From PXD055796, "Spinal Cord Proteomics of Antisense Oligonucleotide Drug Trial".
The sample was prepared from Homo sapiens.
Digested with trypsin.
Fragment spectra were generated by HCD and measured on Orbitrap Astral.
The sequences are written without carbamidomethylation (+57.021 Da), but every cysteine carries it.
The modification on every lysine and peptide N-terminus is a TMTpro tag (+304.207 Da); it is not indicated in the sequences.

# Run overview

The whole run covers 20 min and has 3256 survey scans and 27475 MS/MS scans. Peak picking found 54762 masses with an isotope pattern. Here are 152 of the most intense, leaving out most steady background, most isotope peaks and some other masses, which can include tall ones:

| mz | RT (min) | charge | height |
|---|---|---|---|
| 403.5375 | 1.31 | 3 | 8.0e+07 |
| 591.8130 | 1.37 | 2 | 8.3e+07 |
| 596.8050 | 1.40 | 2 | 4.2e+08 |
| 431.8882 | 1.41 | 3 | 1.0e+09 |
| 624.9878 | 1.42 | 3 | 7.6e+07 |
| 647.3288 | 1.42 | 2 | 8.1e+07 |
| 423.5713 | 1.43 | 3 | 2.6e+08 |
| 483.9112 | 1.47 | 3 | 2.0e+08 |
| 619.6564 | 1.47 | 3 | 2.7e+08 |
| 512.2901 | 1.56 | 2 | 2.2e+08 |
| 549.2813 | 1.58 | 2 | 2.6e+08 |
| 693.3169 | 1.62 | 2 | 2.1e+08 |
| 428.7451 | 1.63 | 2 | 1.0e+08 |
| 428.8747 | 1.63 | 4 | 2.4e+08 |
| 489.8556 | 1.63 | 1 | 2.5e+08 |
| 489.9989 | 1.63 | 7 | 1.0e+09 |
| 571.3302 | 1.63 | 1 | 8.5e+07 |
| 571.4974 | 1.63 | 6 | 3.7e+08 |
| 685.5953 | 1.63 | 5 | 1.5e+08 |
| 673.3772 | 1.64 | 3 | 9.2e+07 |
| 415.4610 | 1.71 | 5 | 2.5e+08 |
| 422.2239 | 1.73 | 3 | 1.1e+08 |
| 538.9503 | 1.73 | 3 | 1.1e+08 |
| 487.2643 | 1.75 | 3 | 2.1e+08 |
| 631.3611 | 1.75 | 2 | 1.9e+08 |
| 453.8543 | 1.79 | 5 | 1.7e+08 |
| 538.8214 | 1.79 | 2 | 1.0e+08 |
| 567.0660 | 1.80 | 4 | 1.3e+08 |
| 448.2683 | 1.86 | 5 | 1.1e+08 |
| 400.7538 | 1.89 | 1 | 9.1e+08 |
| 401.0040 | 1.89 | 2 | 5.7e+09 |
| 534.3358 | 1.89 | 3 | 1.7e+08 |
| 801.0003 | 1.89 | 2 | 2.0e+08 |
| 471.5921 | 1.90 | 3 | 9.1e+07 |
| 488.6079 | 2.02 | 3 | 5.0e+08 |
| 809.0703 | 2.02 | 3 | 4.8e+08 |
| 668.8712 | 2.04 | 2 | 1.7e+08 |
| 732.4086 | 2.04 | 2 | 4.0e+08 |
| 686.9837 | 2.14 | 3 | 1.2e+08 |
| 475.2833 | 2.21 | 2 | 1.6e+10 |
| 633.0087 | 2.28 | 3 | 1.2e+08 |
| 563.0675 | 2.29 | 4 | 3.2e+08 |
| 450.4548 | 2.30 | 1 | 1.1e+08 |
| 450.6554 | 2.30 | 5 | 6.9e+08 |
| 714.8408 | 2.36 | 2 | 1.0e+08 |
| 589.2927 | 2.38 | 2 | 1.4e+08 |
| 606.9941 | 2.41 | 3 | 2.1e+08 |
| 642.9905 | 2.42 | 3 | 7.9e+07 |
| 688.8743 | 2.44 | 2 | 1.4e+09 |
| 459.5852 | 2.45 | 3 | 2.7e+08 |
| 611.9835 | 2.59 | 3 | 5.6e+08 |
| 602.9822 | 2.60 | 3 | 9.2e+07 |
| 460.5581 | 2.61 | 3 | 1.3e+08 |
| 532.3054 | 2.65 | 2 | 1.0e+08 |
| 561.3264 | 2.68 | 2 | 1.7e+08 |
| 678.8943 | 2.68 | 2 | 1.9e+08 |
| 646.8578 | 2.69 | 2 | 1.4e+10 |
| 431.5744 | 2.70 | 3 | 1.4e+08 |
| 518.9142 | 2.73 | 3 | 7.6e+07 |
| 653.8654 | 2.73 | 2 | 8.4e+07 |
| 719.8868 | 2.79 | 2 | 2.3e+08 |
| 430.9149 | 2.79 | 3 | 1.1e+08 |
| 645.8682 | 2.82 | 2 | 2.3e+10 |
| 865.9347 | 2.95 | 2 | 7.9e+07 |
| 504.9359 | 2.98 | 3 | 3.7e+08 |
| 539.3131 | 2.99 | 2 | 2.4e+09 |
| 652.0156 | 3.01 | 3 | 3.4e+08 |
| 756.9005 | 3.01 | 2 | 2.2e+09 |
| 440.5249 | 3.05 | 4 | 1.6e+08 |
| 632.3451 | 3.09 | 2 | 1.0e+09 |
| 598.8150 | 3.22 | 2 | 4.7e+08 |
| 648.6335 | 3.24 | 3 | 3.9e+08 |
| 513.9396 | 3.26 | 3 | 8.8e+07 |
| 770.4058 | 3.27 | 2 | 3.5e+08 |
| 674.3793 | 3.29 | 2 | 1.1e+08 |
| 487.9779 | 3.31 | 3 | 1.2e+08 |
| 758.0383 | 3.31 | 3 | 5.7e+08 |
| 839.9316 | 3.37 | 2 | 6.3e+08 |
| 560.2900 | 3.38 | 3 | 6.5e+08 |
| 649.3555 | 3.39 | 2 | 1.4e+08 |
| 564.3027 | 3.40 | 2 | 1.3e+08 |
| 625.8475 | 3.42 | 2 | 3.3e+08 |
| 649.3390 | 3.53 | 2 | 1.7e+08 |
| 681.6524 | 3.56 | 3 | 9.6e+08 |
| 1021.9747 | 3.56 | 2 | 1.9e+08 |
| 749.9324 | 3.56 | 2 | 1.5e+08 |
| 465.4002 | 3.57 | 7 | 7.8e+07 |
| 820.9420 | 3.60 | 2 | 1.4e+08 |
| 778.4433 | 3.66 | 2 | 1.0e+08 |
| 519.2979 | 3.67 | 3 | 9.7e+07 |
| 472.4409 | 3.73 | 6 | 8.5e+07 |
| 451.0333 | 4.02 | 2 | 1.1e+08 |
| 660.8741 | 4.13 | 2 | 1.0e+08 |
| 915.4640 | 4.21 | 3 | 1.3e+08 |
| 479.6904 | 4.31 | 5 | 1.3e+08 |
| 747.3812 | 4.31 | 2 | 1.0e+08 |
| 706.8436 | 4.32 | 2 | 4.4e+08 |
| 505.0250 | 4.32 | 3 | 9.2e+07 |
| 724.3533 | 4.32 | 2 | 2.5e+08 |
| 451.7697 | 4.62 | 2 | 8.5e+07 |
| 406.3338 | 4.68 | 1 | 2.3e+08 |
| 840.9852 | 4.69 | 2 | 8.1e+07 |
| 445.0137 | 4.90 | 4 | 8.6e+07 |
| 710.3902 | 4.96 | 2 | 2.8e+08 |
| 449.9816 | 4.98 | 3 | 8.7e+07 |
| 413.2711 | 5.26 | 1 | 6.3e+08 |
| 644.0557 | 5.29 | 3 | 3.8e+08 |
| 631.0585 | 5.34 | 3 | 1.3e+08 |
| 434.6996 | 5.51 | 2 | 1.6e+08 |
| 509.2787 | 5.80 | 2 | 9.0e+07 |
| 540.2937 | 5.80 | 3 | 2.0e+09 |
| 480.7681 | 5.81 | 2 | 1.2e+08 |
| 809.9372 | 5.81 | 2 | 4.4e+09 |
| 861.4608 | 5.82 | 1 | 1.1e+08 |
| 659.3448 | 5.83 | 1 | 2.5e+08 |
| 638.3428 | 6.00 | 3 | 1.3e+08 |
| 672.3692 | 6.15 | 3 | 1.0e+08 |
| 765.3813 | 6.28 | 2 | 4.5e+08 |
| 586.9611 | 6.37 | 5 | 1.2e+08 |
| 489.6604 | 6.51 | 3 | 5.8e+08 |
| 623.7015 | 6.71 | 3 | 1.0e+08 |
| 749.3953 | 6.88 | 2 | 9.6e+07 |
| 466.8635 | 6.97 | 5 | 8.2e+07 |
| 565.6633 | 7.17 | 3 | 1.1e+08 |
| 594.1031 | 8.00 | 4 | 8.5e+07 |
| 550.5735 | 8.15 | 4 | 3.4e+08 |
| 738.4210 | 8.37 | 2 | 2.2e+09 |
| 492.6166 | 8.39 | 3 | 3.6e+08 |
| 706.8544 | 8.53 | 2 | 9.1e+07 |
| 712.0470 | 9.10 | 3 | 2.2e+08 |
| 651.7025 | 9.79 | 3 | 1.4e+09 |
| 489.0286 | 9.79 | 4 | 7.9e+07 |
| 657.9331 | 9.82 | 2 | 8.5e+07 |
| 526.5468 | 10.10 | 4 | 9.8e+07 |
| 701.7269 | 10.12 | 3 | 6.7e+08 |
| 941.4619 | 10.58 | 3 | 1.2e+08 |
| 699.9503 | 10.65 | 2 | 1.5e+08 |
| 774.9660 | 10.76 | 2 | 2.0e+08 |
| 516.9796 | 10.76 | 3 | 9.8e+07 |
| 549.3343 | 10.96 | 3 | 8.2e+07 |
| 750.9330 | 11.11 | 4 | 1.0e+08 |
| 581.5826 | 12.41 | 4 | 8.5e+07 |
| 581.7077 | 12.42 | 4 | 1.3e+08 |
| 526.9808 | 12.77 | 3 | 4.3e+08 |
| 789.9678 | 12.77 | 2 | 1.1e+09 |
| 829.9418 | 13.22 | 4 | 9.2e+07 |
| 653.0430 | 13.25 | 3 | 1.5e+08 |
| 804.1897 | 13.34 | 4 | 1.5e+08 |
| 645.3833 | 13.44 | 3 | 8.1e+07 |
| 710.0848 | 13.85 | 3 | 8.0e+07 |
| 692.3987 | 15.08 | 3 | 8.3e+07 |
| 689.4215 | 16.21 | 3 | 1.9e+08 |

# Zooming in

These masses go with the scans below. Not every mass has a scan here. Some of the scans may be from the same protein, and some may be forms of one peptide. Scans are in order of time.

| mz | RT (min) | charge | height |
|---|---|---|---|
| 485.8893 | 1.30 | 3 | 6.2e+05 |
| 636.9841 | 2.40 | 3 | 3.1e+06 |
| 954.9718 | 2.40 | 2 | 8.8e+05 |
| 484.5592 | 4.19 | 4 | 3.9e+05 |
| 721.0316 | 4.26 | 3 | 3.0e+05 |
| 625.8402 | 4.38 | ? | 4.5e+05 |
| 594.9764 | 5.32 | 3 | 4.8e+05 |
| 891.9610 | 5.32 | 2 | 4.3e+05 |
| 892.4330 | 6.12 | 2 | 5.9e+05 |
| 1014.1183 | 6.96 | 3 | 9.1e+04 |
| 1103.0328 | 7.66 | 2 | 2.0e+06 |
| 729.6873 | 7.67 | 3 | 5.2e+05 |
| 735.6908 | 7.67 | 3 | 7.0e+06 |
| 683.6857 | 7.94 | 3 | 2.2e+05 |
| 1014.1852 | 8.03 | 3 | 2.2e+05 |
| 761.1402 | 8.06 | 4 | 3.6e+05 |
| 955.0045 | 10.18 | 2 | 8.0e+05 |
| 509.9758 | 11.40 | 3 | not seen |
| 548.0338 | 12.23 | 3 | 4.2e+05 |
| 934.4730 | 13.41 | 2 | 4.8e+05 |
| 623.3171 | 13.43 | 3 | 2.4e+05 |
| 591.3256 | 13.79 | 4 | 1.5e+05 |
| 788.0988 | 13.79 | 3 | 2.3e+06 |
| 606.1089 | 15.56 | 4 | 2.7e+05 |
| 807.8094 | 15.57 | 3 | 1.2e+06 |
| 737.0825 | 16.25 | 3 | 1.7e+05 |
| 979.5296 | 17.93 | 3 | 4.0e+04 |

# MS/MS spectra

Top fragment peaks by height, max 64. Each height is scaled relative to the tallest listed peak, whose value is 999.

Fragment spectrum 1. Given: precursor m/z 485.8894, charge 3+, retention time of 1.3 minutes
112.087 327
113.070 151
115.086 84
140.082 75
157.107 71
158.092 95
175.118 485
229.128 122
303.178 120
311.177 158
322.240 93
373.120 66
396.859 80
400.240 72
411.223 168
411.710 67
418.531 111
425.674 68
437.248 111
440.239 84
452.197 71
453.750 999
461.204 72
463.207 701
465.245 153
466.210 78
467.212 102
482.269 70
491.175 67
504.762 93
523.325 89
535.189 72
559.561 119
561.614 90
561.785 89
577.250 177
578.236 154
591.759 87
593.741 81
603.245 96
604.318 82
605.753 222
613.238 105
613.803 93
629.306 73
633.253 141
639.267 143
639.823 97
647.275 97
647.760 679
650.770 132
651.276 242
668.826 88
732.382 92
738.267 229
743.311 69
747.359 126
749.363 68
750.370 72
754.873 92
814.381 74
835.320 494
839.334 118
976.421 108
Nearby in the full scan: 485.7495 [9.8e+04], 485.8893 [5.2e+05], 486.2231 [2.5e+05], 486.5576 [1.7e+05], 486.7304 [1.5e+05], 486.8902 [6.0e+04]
Marked peaks:
175.118: y1
303.178: y3
463.207: y4
578.236: y5
738.267: y6
835.320: y7
465.245: b1
311.177: b2(2+)
577.250: b6(2+)
605.753: b7(2+)
157.107: y1-H2O
158.092: y1-NH3
229.128: y2-NH3
604.318: b2-NH3
976.421: b5-NH3
437.248: a1
373.120: int PCD
112.087: Imm-R-NH3
Rank 1: CRPCDCGAR
Probability: 99%
Other candidates: none
Protein: Laminin subunit alpha-5 (LAMA5, O15230)

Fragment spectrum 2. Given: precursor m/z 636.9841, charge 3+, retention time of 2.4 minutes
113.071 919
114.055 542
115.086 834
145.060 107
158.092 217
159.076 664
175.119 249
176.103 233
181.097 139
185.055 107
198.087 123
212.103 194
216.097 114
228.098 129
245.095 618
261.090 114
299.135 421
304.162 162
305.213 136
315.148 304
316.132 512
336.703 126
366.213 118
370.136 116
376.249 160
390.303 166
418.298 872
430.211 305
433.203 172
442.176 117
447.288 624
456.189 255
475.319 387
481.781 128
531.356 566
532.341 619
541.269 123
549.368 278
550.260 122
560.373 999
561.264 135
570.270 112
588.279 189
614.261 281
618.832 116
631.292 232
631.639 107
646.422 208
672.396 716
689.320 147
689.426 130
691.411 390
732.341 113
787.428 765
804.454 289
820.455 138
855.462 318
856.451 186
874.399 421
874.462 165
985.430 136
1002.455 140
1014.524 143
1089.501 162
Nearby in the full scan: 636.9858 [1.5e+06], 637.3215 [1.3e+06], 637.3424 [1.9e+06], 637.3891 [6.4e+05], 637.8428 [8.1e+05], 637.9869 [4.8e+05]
Marked peaks:
175.119: y1
304.162: y2
433.203: y3
561.264: y4
689.320: y5
874.399: y7
1002.455: y8
1089.501: y9
376.249: b1
447.288: b2
560.373: b3
691.411: b4
820.455: b5
158.092: y1-NH3
985.430: y8-NH3
305.213: intact tag
Rank 1: AALMESQGQQQEER
Probability: 99%
Other candidates: none
Protein: Nuclear mitotic apparatus protein 1 (NUMA1, Q14980)

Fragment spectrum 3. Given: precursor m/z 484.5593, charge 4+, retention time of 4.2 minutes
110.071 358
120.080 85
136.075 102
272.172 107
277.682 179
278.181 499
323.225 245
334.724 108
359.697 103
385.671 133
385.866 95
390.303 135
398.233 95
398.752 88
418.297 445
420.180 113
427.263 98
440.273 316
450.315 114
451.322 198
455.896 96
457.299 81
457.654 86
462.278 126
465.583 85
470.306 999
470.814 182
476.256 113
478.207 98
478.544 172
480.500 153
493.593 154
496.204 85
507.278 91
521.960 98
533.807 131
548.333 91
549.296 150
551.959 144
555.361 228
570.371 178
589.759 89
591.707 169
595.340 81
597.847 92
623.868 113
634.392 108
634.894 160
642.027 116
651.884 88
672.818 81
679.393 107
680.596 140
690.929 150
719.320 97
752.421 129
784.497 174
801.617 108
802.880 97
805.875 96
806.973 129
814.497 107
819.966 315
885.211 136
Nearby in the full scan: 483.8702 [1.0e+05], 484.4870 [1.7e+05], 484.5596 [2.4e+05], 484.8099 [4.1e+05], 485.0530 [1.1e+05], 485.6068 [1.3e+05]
Marked peaks: no assignments
Rank 1: no confident match

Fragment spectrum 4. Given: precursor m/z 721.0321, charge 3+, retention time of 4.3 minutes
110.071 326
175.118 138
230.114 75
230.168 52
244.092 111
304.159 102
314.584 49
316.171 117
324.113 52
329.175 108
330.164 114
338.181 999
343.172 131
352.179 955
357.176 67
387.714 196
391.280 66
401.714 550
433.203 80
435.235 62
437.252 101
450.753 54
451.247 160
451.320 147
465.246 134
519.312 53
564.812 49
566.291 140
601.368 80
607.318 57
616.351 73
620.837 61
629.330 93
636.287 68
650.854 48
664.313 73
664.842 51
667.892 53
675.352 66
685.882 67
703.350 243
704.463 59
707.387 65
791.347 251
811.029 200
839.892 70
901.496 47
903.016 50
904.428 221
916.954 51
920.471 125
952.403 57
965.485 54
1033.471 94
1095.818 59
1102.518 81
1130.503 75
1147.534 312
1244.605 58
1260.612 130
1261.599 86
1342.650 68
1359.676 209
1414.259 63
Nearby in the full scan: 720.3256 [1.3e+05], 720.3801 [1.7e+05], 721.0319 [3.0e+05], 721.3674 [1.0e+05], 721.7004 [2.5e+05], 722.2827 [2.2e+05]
Marked peaks:
175.118: y1
304.159: y2
433.203: y3
791.347: y6
904.428: y7
1033.471: y8
1147.534: y9
1260.612: y10
1359.676: y11
465.246: b1
566.291: b2
703.350: b3
352.179: b3(2+)
401.714: b4(2+)
901.496: b5
451.247: b5(2+)
564.812: b7(2+)
629.330: b8(2+)
685.882: b9(2+)
1130.503: y9-NH3
1342.650: y11-NH3
343.172: b3-H2O(2+)
920.471: b13-H2O(2+)
437.252: a1
675.352: a3
230.114: int TQ
244.092: int NE
338.181: int THV
357.176: int INE
110.071: Imm-H
Rank 1: CTHVVINEITQEEER
Probability: 99%
Other candidates: none
Protein: Anoctamin-6 (ANO6, Q4KMQ2)

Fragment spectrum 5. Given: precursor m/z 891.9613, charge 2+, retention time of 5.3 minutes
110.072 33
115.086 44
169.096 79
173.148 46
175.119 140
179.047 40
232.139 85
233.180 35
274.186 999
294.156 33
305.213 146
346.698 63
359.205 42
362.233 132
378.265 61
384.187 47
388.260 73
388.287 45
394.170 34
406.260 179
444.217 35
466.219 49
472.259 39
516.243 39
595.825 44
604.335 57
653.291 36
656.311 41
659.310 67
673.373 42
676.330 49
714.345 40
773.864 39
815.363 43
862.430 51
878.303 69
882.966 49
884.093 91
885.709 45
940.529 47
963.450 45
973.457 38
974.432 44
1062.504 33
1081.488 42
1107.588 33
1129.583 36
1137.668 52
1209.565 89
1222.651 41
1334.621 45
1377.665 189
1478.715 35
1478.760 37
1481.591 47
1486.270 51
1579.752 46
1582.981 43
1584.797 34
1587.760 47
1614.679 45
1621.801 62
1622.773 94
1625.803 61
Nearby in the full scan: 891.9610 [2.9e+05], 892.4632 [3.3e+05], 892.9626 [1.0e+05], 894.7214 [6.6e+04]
Marked peaks:
175.119: y1
274.186: y2
676.330: y6
862.430: y8
1062.504: y10
1209.565: y11
1377.665: y13
406.260: b1
1107.588: b8
659.310: y6-NH3
973.457: y9-H2O
974.432: y9-NH3
378.265: a1
882.966: parent-H2O(2+)
169.096: int PA
516.243: int PAFAE
305.213: intact tag
Rank 1: TPAFAESVTEGDVR
Probability: 99%
Other candidates: none
Protein: Dihydrolipoyllysine-residue succinyltransferase component of 2-oxoglutarate dehydrogenase complex, mitochondrial (DLST, P36957)

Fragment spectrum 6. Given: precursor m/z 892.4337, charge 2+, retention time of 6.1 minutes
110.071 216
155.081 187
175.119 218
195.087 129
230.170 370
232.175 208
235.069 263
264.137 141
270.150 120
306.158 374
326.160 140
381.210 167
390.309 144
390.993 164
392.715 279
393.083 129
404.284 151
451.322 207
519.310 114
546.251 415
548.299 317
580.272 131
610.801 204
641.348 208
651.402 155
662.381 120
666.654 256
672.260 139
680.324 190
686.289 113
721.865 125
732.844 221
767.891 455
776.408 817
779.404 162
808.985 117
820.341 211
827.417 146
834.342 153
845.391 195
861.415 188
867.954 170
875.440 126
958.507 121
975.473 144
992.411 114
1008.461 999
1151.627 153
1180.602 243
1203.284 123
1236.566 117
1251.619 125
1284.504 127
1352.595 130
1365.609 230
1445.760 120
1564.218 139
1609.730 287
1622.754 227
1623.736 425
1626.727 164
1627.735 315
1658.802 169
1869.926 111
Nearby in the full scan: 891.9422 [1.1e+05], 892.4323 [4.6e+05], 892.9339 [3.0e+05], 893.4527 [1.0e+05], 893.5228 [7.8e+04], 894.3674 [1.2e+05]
Marked peaks:
175.119: y1
306.158: y2
1008.461: y8
1236.566: y10
1365.609: y11
548.299: b2
776.408: b4
Rank 1: NEIDMSNIQEMR
Probability: 70%
Other candidates: none
Protein: Dihydrolipoyllysine-residue succinyltransferase component of 2-oxoglutarate dehydrogenase complex, mitochondrial (DLST, P36957), if the peptide is right

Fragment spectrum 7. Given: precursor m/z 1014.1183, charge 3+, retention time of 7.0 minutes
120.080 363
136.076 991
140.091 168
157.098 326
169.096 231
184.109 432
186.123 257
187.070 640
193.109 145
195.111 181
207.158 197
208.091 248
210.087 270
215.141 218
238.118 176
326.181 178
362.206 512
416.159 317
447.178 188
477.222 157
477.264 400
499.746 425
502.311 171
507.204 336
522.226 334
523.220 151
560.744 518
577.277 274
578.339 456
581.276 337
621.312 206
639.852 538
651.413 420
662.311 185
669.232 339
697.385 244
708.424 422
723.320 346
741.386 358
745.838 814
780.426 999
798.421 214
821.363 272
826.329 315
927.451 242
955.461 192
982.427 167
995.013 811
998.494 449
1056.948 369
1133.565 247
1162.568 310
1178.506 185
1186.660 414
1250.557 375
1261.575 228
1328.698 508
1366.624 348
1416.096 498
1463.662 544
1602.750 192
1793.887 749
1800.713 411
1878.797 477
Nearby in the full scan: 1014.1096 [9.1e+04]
Marked peaks:
577.277: y4
1463.662: y13
1878.797: y17
1056.948: y19(2+)
578.339: b2
741.386: b3
798.421: b4
927.451: b5
998.494: b6
1178.506: y10-NH3
723.320: y13-H2O(2+)
416.159: int PACS
136.076: Imm-Y
Rank 1: CLYGEAYPACSPGNTSTAEEELCR isolated at M+1
Probability: 90%
Other candidates: none
Protein: Wolframin (WFS1, O76024)

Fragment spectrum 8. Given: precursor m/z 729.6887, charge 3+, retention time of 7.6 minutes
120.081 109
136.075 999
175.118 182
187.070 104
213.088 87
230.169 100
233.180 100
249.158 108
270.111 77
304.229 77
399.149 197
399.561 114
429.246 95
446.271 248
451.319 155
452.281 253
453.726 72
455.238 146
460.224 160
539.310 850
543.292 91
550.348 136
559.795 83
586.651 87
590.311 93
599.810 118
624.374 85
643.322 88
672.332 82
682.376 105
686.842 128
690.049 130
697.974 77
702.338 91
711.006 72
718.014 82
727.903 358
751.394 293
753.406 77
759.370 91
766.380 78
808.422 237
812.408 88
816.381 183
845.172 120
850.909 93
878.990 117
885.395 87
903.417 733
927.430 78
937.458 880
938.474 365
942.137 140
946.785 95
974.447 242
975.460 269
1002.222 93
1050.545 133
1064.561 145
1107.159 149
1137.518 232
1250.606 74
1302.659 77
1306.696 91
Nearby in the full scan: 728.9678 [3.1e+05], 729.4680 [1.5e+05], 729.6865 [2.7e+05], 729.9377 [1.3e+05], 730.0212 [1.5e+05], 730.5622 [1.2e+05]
Marked peaks:
175.118: y1
446.271: y4
543.292: y5
672.332: y6
759.370: y7
816.381: y8
903.417: y9
974.447: y10
1137.518: y11
1250.606: y12
452.281: b1
539.310: b2
751.394: b4
808.422: b5
937.458: b6
1050.545: b7
429.246: y4-NH3
885.395: y9-H2O
187.070: int GE
213.088: int PD
270.111: int PDG
399.149: int PDGE
120.081: Imm-F
136.075: Imm-Y
Rank 1: FSPDGELYASGSED[Dehydrated]GTLR
Probability: 75%
Other candidates: FSPDGELYASGSE[Dehydrated]DGTLR (10%); FSPDGELYASGS[Dehydrated]EDGTLR (5%)
The peaks do not settle the modification site.
Protein: Serine-threonine kinase receptor-associated protein (STRAP, Q9Y3F4)

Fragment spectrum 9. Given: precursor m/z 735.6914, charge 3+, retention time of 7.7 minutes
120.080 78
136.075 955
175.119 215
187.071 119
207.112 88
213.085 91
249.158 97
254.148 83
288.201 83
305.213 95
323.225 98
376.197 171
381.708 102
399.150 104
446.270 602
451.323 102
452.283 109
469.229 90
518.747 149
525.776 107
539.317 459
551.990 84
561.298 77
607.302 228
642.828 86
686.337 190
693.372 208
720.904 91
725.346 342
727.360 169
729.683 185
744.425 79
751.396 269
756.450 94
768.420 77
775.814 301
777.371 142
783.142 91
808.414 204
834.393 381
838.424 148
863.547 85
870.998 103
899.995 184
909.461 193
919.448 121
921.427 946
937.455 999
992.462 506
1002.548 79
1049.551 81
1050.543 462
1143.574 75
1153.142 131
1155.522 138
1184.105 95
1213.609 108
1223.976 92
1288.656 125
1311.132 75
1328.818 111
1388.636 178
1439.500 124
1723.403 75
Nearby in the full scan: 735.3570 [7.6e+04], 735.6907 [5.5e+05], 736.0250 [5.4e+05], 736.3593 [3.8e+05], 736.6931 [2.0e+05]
Marked peaks:
175.119: y1
288.201: y2
446.270: y4
561.298: y5
777.371: y7
834.393: y8
921.427: y9
992.462: y10
1155.522: y11
452.283: b1
539.317: b2
751.396: b4
808.414: b5
937.455: b6
1050.543: b7
1213.609: b8
919.448: b6-H2O
909.461: a6
729.683: parent-H2O(3+)
187.071: int GE
213.085: int PD
399.150: int PDGE
120.080: Imm-F
136.075: Imm-Y
305.213: intact tag
Rank 1: FSPDGELYASGSEDGTLR
Probability: 99%
Other candidates: none
Protein: Serine-threonine kinase receptor-associated protein (STRAP, Q9Y3F4)

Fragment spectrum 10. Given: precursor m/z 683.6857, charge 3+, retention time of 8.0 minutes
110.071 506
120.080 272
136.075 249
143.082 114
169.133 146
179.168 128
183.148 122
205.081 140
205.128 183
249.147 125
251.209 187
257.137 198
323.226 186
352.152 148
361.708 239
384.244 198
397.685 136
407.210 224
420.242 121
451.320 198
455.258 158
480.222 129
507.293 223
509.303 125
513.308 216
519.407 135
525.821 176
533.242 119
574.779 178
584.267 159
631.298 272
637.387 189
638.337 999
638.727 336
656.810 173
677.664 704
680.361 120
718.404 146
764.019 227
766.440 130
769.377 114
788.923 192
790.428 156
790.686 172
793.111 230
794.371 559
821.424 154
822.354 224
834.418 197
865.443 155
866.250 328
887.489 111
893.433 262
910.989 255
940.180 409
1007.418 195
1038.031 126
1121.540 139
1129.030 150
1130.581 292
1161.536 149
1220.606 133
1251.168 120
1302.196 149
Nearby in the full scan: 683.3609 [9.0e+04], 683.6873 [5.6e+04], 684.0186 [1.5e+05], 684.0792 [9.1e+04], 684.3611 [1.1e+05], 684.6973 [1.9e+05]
Marked peaks:
451.320: y1
420.242: b1
794.371: b4
893.433: b5
1121.540: b7
865.443: a5
136.075: Imm-Y
Rank 1: DMN[Deamidated]QVLDAYENK
Probability: 40%
Other candidates: DMNQ[Deamidated]VLDAYENK (15%)
The peaks do not settle the modification site.
Protein: Tryptophan--tRNA ligase, cytoplasmic (WARS1, P23381), if the peptide is right

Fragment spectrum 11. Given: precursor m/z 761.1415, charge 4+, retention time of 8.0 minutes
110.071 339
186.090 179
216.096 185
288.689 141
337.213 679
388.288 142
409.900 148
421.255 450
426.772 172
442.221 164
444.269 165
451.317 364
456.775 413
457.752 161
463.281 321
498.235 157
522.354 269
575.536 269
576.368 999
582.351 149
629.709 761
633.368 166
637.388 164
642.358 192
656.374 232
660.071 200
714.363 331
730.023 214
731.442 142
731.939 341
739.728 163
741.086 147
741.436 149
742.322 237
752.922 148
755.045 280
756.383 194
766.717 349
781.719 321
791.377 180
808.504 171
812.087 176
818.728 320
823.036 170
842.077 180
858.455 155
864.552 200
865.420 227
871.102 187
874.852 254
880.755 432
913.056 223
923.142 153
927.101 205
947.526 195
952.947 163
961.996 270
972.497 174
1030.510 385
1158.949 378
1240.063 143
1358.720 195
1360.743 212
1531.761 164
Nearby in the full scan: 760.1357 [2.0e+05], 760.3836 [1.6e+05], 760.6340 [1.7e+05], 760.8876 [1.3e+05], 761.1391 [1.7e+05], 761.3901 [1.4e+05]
Marked peaks:
451.317: y1
522.354: y2
463.281: b2
576.368: b3
756.383: parent-H2O(4+)
Rank 1: GTLPPAALESSDSANTTIEDEDAK isolated at M+1
Probability: 60%
Other candidates: none
Protein: Isoform 2 of Calcium/calmodulin-dependent protein kinase type II subunit beta (CAMK2B, Q13554-3), if the peptide is right

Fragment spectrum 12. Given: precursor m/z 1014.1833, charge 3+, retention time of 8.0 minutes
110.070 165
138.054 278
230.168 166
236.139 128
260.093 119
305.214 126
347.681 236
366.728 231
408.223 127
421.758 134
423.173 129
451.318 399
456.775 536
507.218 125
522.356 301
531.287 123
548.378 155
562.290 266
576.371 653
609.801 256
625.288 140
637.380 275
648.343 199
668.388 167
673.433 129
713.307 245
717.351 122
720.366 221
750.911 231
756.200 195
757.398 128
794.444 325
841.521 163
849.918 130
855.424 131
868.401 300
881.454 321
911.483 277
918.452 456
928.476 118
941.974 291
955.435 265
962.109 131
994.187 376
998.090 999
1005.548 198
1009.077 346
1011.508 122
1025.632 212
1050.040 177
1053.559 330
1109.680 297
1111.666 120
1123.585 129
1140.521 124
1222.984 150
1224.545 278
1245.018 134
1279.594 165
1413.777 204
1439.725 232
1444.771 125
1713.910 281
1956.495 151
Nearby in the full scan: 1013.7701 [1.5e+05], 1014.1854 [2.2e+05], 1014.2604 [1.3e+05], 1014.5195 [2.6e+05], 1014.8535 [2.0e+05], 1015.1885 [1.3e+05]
Marked peaks:
451.318: y1
522.356: y2
637.380: y3
881.454: y5
1123.585: y7
562.290: y7(2+)
1439.725: y10
720.366: y10(2+)
576.371: b3
673.433: b4
841.521: b6
1025.632: b8
548.378: a3
305.214: intact tag
Rank 1: GTLPPAALESSDSANTTIEDEDAK
Probability: 90%
Other candidates: none
Protein: Isoform 2 of Calcium/calmodulin-dependent protein kinase type II subunit beta (CAMK2B, Q13554-3)

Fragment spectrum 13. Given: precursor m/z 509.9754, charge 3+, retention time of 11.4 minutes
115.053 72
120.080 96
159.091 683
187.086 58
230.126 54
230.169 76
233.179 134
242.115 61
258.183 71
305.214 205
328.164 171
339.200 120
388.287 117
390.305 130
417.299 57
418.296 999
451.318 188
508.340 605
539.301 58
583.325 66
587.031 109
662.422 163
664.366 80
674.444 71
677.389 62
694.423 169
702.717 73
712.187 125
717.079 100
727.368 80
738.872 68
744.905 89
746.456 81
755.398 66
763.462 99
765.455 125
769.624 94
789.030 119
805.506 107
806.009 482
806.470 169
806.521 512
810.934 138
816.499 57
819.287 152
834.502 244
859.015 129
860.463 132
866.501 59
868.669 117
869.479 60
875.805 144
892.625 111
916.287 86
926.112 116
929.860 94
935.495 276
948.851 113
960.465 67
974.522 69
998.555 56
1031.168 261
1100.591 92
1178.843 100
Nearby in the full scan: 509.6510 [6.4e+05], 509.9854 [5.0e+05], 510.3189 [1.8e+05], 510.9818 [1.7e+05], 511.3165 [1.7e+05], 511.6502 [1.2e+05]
Marked peaks:
451.318: y1
508.340: y2
694.423: y3
765.455: y4
866.501: y5
418.296: b1
662.422: b3
763.462: b4
834.502: b5
677.389: y3-NH3
339.200: y3-NH3(2+)
816.499: b5-H2O
390.305: a1
120.080: Imm-F
159.091: Imm-W
305.214: intact tag
Rank 1: IPFTAWGK
Probability: 99%
Other candidates: none
Protein: Anoctamin-6 (ANO6, Q4KMQ2)

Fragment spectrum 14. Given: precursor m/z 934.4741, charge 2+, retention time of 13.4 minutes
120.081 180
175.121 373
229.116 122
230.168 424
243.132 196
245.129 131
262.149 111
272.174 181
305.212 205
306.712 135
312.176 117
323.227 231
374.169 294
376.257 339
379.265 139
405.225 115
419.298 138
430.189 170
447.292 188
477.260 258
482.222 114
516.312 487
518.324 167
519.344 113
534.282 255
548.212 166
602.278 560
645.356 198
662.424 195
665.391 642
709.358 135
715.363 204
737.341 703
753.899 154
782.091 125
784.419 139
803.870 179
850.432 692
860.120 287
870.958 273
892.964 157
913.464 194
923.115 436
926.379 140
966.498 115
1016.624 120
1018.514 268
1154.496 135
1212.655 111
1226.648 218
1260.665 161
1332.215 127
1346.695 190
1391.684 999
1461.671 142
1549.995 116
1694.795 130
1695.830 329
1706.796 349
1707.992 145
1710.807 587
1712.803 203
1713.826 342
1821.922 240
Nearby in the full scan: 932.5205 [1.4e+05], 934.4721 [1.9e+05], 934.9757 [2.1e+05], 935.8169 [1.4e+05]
Marked peaks:
175.121: y1
516.312: y4
645.356: y5
1018.514: y8
1260.665: y10
1391.684: y11
477.260: b2
737.341: b4
850.432: b5
374.169: int PFE
602.278: int PFEEV
715.363: int PFEEVL
120.081: Imm-F
305.212: intact tag
Rank 1: GDMEIPFEEVLER
Probability: 99%
Other candidates: none
Protein: Wolframin (WFS1, O76024)

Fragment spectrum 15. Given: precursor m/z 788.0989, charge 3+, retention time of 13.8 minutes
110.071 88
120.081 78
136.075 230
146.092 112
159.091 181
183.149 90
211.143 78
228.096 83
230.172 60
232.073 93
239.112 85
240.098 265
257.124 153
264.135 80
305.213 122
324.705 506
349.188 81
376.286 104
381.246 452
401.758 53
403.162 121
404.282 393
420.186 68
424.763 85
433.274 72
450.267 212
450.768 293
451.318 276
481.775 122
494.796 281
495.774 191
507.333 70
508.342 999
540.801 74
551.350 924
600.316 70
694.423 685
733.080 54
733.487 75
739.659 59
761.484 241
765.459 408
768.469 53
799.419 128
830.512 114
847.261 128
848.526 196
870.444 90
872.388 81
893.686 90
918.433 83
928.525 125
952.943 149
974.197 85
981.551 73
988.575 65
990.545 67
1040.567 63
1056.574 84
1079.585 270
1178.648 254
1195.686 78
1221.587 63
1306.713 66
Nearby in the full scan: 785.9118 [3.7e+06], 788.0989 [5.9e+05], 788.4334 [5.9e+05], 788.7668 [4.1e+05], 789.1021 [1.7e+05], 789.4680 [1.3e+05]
Marked peaks:
451.318: y1
508.342: y2
694.423: y3
765.459: y4
928.525: y5
1056.574: y6
404.282: b1
551.350: b2
761.484: b4
848.526: b5
1079.585: b7
1178.648: b8
1306.713: b9
830.512: b5-H2O
990.545: b6-H2O
376.286: a1
733.487: a4
183.149: int PL-CO
211.143: int PL
232.073: int CA
257.124: int QQ
420.186: int QQY
120.081: Imm-F
136.075: Imm-Y
159.091: Imm-W
305.213: intact tag
Rank 1: VFPLSCAVQQYAWGK
Probability: 99%
Other candidates: none
Protein: Mannose-6-phosphate isomerase (MPI, P34949)

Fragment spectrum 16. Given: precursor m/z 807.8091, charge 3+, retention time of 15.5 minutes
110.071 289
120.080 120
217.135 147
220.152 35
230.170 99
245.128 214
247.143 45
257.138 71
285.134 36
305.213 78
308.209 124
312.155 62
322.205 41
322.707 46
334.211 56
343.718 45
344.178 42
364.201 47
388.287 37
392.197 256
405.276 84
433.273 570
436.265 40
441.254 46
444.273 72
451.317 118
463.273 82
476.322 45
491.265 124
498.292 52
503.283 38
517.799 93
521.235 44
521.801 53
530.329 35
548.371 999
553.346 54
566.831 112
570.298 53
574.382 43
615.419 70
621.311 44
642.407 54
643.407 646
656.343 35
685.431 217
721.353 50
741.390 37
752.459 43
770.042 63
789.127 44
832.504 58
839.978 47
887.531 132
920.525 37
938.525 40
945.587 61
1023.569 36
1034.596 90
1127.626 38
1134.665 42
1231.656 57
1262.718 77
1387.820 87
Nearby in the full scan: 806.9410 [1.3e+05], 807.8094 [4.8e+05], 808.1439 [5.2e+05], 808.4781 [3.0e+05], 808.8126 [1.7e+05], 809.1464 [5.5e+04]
Marked peaks:
451.317: y1
548.371: y2
685.431: y3
832.504: y4
945.587: y5
1387.820: y9
433.273: b1
530.329: b2
643.407: b3
887.531: b5
1034.596: b6
1262.718: b8
405.276: a1
615.419: a3
217.135: int PF-CO
245.128: int PF
247.143: int FV
257.138: int FH-CO
285.134: int FH
392.197: int PFF
491.265: int PFFV
721.353: int PFFVET
110.071: Imm-H
120.080: Imm-F
305.213: intact tag
Rank 1: QPIPFFVETLIFHPK
Probability: 99%
Other candidates: none
Protein: VPS10 domain-containing receptor SorCS2 (SORCS2, Q96PQ0)

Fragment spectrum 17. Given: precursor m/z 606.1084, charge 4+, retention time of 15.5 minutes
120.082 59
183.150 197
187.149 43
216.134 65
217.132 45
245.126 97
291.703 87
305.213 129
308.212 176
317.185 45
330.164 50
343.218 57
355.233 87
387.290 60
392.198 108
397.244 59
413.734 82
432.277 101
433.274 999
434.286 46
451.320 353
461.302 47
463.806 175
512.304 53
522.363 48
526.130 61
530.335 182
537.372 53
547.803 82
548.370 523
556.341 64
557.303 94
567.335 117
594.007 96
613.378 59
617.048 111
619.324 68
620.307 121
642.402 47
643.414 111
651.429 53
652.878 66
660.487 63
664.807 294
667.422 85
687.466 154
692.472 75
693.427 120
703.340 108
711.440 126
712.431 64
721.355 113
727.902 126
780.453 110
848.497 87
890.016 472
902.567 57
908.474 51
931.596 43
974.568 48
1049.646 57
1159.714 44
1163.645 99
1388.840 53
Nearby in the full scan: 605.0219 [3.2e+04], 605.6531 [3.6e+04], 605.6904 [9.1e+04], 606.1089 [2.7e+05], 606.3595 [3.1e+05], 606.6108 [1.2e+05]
Same neutral mass as scan 16, at another charge and at about the same time. Recurring here: that scan's b1, b2, b3, y1 and y2.
Marked peaks:
451.320: y1
548.370: y2
343.218: y3(2+)
1159.714: y7
512.304: y10(3+)
890.016: y12(2+)
433.274: b1
530.335: b2
643.414: b3
434.286: y1-NH3
667.422: y3-H2O
330.164: int VET
392.198: int PFF
620.307: int PFFVE
721.355: int PFFVET
120.082: Imm-F
305.213: intact tag
Rank 1: QPIPFFVETLIFHPK
Probability: 99%
Other candidates: none
Protein: VPS10 domain-containing receptor SorCS2 (SORCS2, Q96PQ0)

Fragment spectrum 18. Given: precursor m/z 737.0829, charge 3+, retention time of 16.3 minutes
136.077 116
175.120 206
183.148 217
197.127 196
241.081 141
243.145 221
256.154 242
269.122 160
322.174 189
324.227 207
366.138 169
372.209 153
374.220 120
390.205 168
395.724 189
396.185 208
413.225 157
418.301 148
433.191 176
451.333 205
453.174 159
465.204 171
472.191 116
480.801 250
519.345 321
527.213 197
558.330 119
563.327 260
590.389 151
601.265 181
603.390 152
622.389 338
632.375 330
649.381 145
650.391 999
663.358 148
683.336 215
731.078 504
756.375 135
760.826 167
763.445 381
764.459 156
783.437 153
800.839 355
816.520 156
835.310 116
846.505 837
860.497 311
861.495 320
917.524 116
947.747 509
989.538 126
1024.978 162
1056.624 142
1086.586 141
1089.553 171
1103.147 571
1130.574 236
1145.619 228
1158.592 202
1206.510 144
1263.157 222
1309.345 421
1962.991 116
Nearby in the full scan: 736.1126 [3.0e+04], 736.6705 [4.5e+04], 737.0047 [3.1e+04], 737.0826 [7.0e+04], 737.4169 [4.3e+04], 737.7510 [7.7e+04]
Marked peaks:
175.120: y1
563.327: y4
763.445: y6
860.497: y7
989.538: y8
418.301: b1
519.345: b2
650.391: b3
846.505: b5
632.375: b3-H2O
622.389: a3
731.078: parent-H2O(3+)
558.330: int PLSFL
861.495: y7 M+1
Rank 1: ITMPVIFNEPLSFLQR
Probability: 99%
Other candidates: none
Protein: Oxysterol-binding protein-related protein 1 (OSBPL1A, Q9BXW6)

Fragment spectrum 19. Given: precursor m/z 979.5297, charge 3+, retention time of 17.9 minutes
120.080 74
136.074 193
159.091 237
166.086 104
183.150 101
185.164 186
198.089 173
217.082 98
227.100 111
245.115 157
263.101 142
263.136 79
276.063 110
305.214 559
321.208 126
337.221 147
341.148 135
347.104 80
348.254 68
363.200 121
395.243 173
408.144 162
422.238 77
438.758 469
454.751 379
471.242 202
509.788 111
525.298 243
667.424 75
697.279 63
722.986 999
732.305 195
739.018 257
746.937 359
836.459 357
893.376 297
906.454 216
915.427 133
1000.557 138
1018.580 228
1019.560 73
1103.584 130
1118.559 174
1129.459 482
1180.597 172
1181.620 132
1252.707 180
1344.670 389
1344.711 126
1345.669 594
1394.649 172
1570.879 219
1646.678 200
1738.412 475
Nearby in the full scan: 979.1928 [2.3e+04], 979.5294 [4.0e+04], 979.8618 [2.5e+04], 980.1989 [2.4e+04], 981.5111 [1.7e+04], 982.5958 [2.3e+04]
Marked peaks:
1118.559: y9
1344.670: y11
1018.580: b5
1181.620: b6
1000.557: b5-H2O
120.080: Imm-F
136.074: Imm-Y
159.091: Imm-W
305.214: intact tag
1345.669: y11 M+1
Rank 1: WLWLDYVLVVPENVYSFGYLR isolated at M+1
Probability: 60%
Other candidates: none
Protein: Laminin subunit alpha-5 (LAMA5, O15230), if the peptide is right

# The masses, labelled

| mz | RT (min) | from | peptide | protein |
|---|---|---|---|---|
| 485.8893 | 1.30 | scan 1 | CRPCDCGAR | LAMA5 |
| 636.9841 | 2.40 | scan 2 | AALMESQGQQQEER | NUMA1 |
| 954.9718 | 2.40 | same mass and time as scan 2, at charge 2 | AALMESQGQQQEER | NUMA1 |
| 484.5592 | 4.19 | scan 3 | no label | - |
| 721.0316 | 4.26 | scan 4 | CTHVVINEITQEEER | ANO6 |
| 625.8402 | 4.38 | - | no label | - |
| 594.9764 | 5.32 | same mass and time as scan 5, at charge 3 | TPAFAESVTEGDVR | DLST |
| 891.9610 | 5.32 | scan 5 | TPAFAESVTEGDVR | DLST |
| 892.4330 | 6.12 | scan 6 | NEIDMSNIQEMR (uncertain) | DLST, if the peptide is right |
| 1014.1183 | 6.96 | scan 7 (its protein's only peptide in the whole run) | CLYGEAYPACSPGNTSTAEEELCR isolated at M+1 | WFS1 (rests on one peptide) |
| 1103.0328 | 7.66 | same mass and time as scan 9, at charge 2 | FSPDGELYASGSEDGTLR | STRAP |
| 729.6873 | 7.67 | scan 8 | FSPDGELYASGSED[Dehydrated]GTLR (site uncertain) | STRAP |
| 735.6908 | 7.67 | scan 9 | FSPDGELYASGSEDGTLR | STRAP |
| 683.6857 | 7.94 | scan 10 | DMN[Deamidated]QVLDAYENK (only a guess) | WARS1, if the peptide is right |
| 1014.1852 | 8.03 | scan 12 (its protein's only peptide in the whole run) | GTLPPAALESSDSANTTIEDEDAK | CAMK2B (rests on one peptide) |
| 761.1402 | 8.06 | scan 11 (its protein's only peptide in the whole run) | GTLPPAALESSDSANTTIEDEDAK isolated at M+1 (uncertain) | CAMK2B, if the peptide is right (rests on one peptide) |
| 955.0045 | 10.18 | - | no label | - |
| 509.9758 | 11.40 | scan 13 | IPFTAWGK | ANO6 |
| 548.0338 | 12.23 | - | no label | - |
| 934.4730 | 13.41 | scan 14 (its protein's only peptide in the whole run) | GDMEIPFEEVLER | WFS1 (rests on one peptide) |
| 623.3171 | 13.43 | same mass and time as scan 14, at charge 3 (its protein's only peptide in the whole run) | GDMEIPFEEVLER | WFS1 (rests on one peptide) |
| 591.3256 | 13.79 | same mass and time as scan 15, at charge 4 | VFPLSCAVQQYAWGK | MPI |
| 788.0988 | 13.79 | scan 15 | VFPLSCAVQQYAWGK | MPI |
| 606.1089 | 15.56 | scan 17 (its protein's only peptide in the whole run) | QPIPFFVETLIFHPK | SORCS2 (rests on one peptide) |
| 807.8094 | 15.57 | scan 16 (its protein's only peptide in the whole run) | QPIPFFVETLIFHPK | SORCS2 (rests on one peptide) |
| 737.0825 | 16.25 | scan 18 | ITMPVIFNEPLSFLQR | OSBPL1A |
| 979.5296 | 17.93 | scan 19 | WLWLDYVLVVPENVYSFGYLR isolated at M+1 (uncertain) | LAMA5, if the peptide is right |

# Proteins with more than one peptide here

- Scans 4 and 13: 2 peptides of Anoctamin-6 (ANO6, Q4KMQ2). These scans cover residues 426-448 of its 910 residues.
- Scans 7 and 14: 2 peptides of Wolframin (WFS1, O76024). These scans cover residues 82-94 and 733-756 of its 890 residues.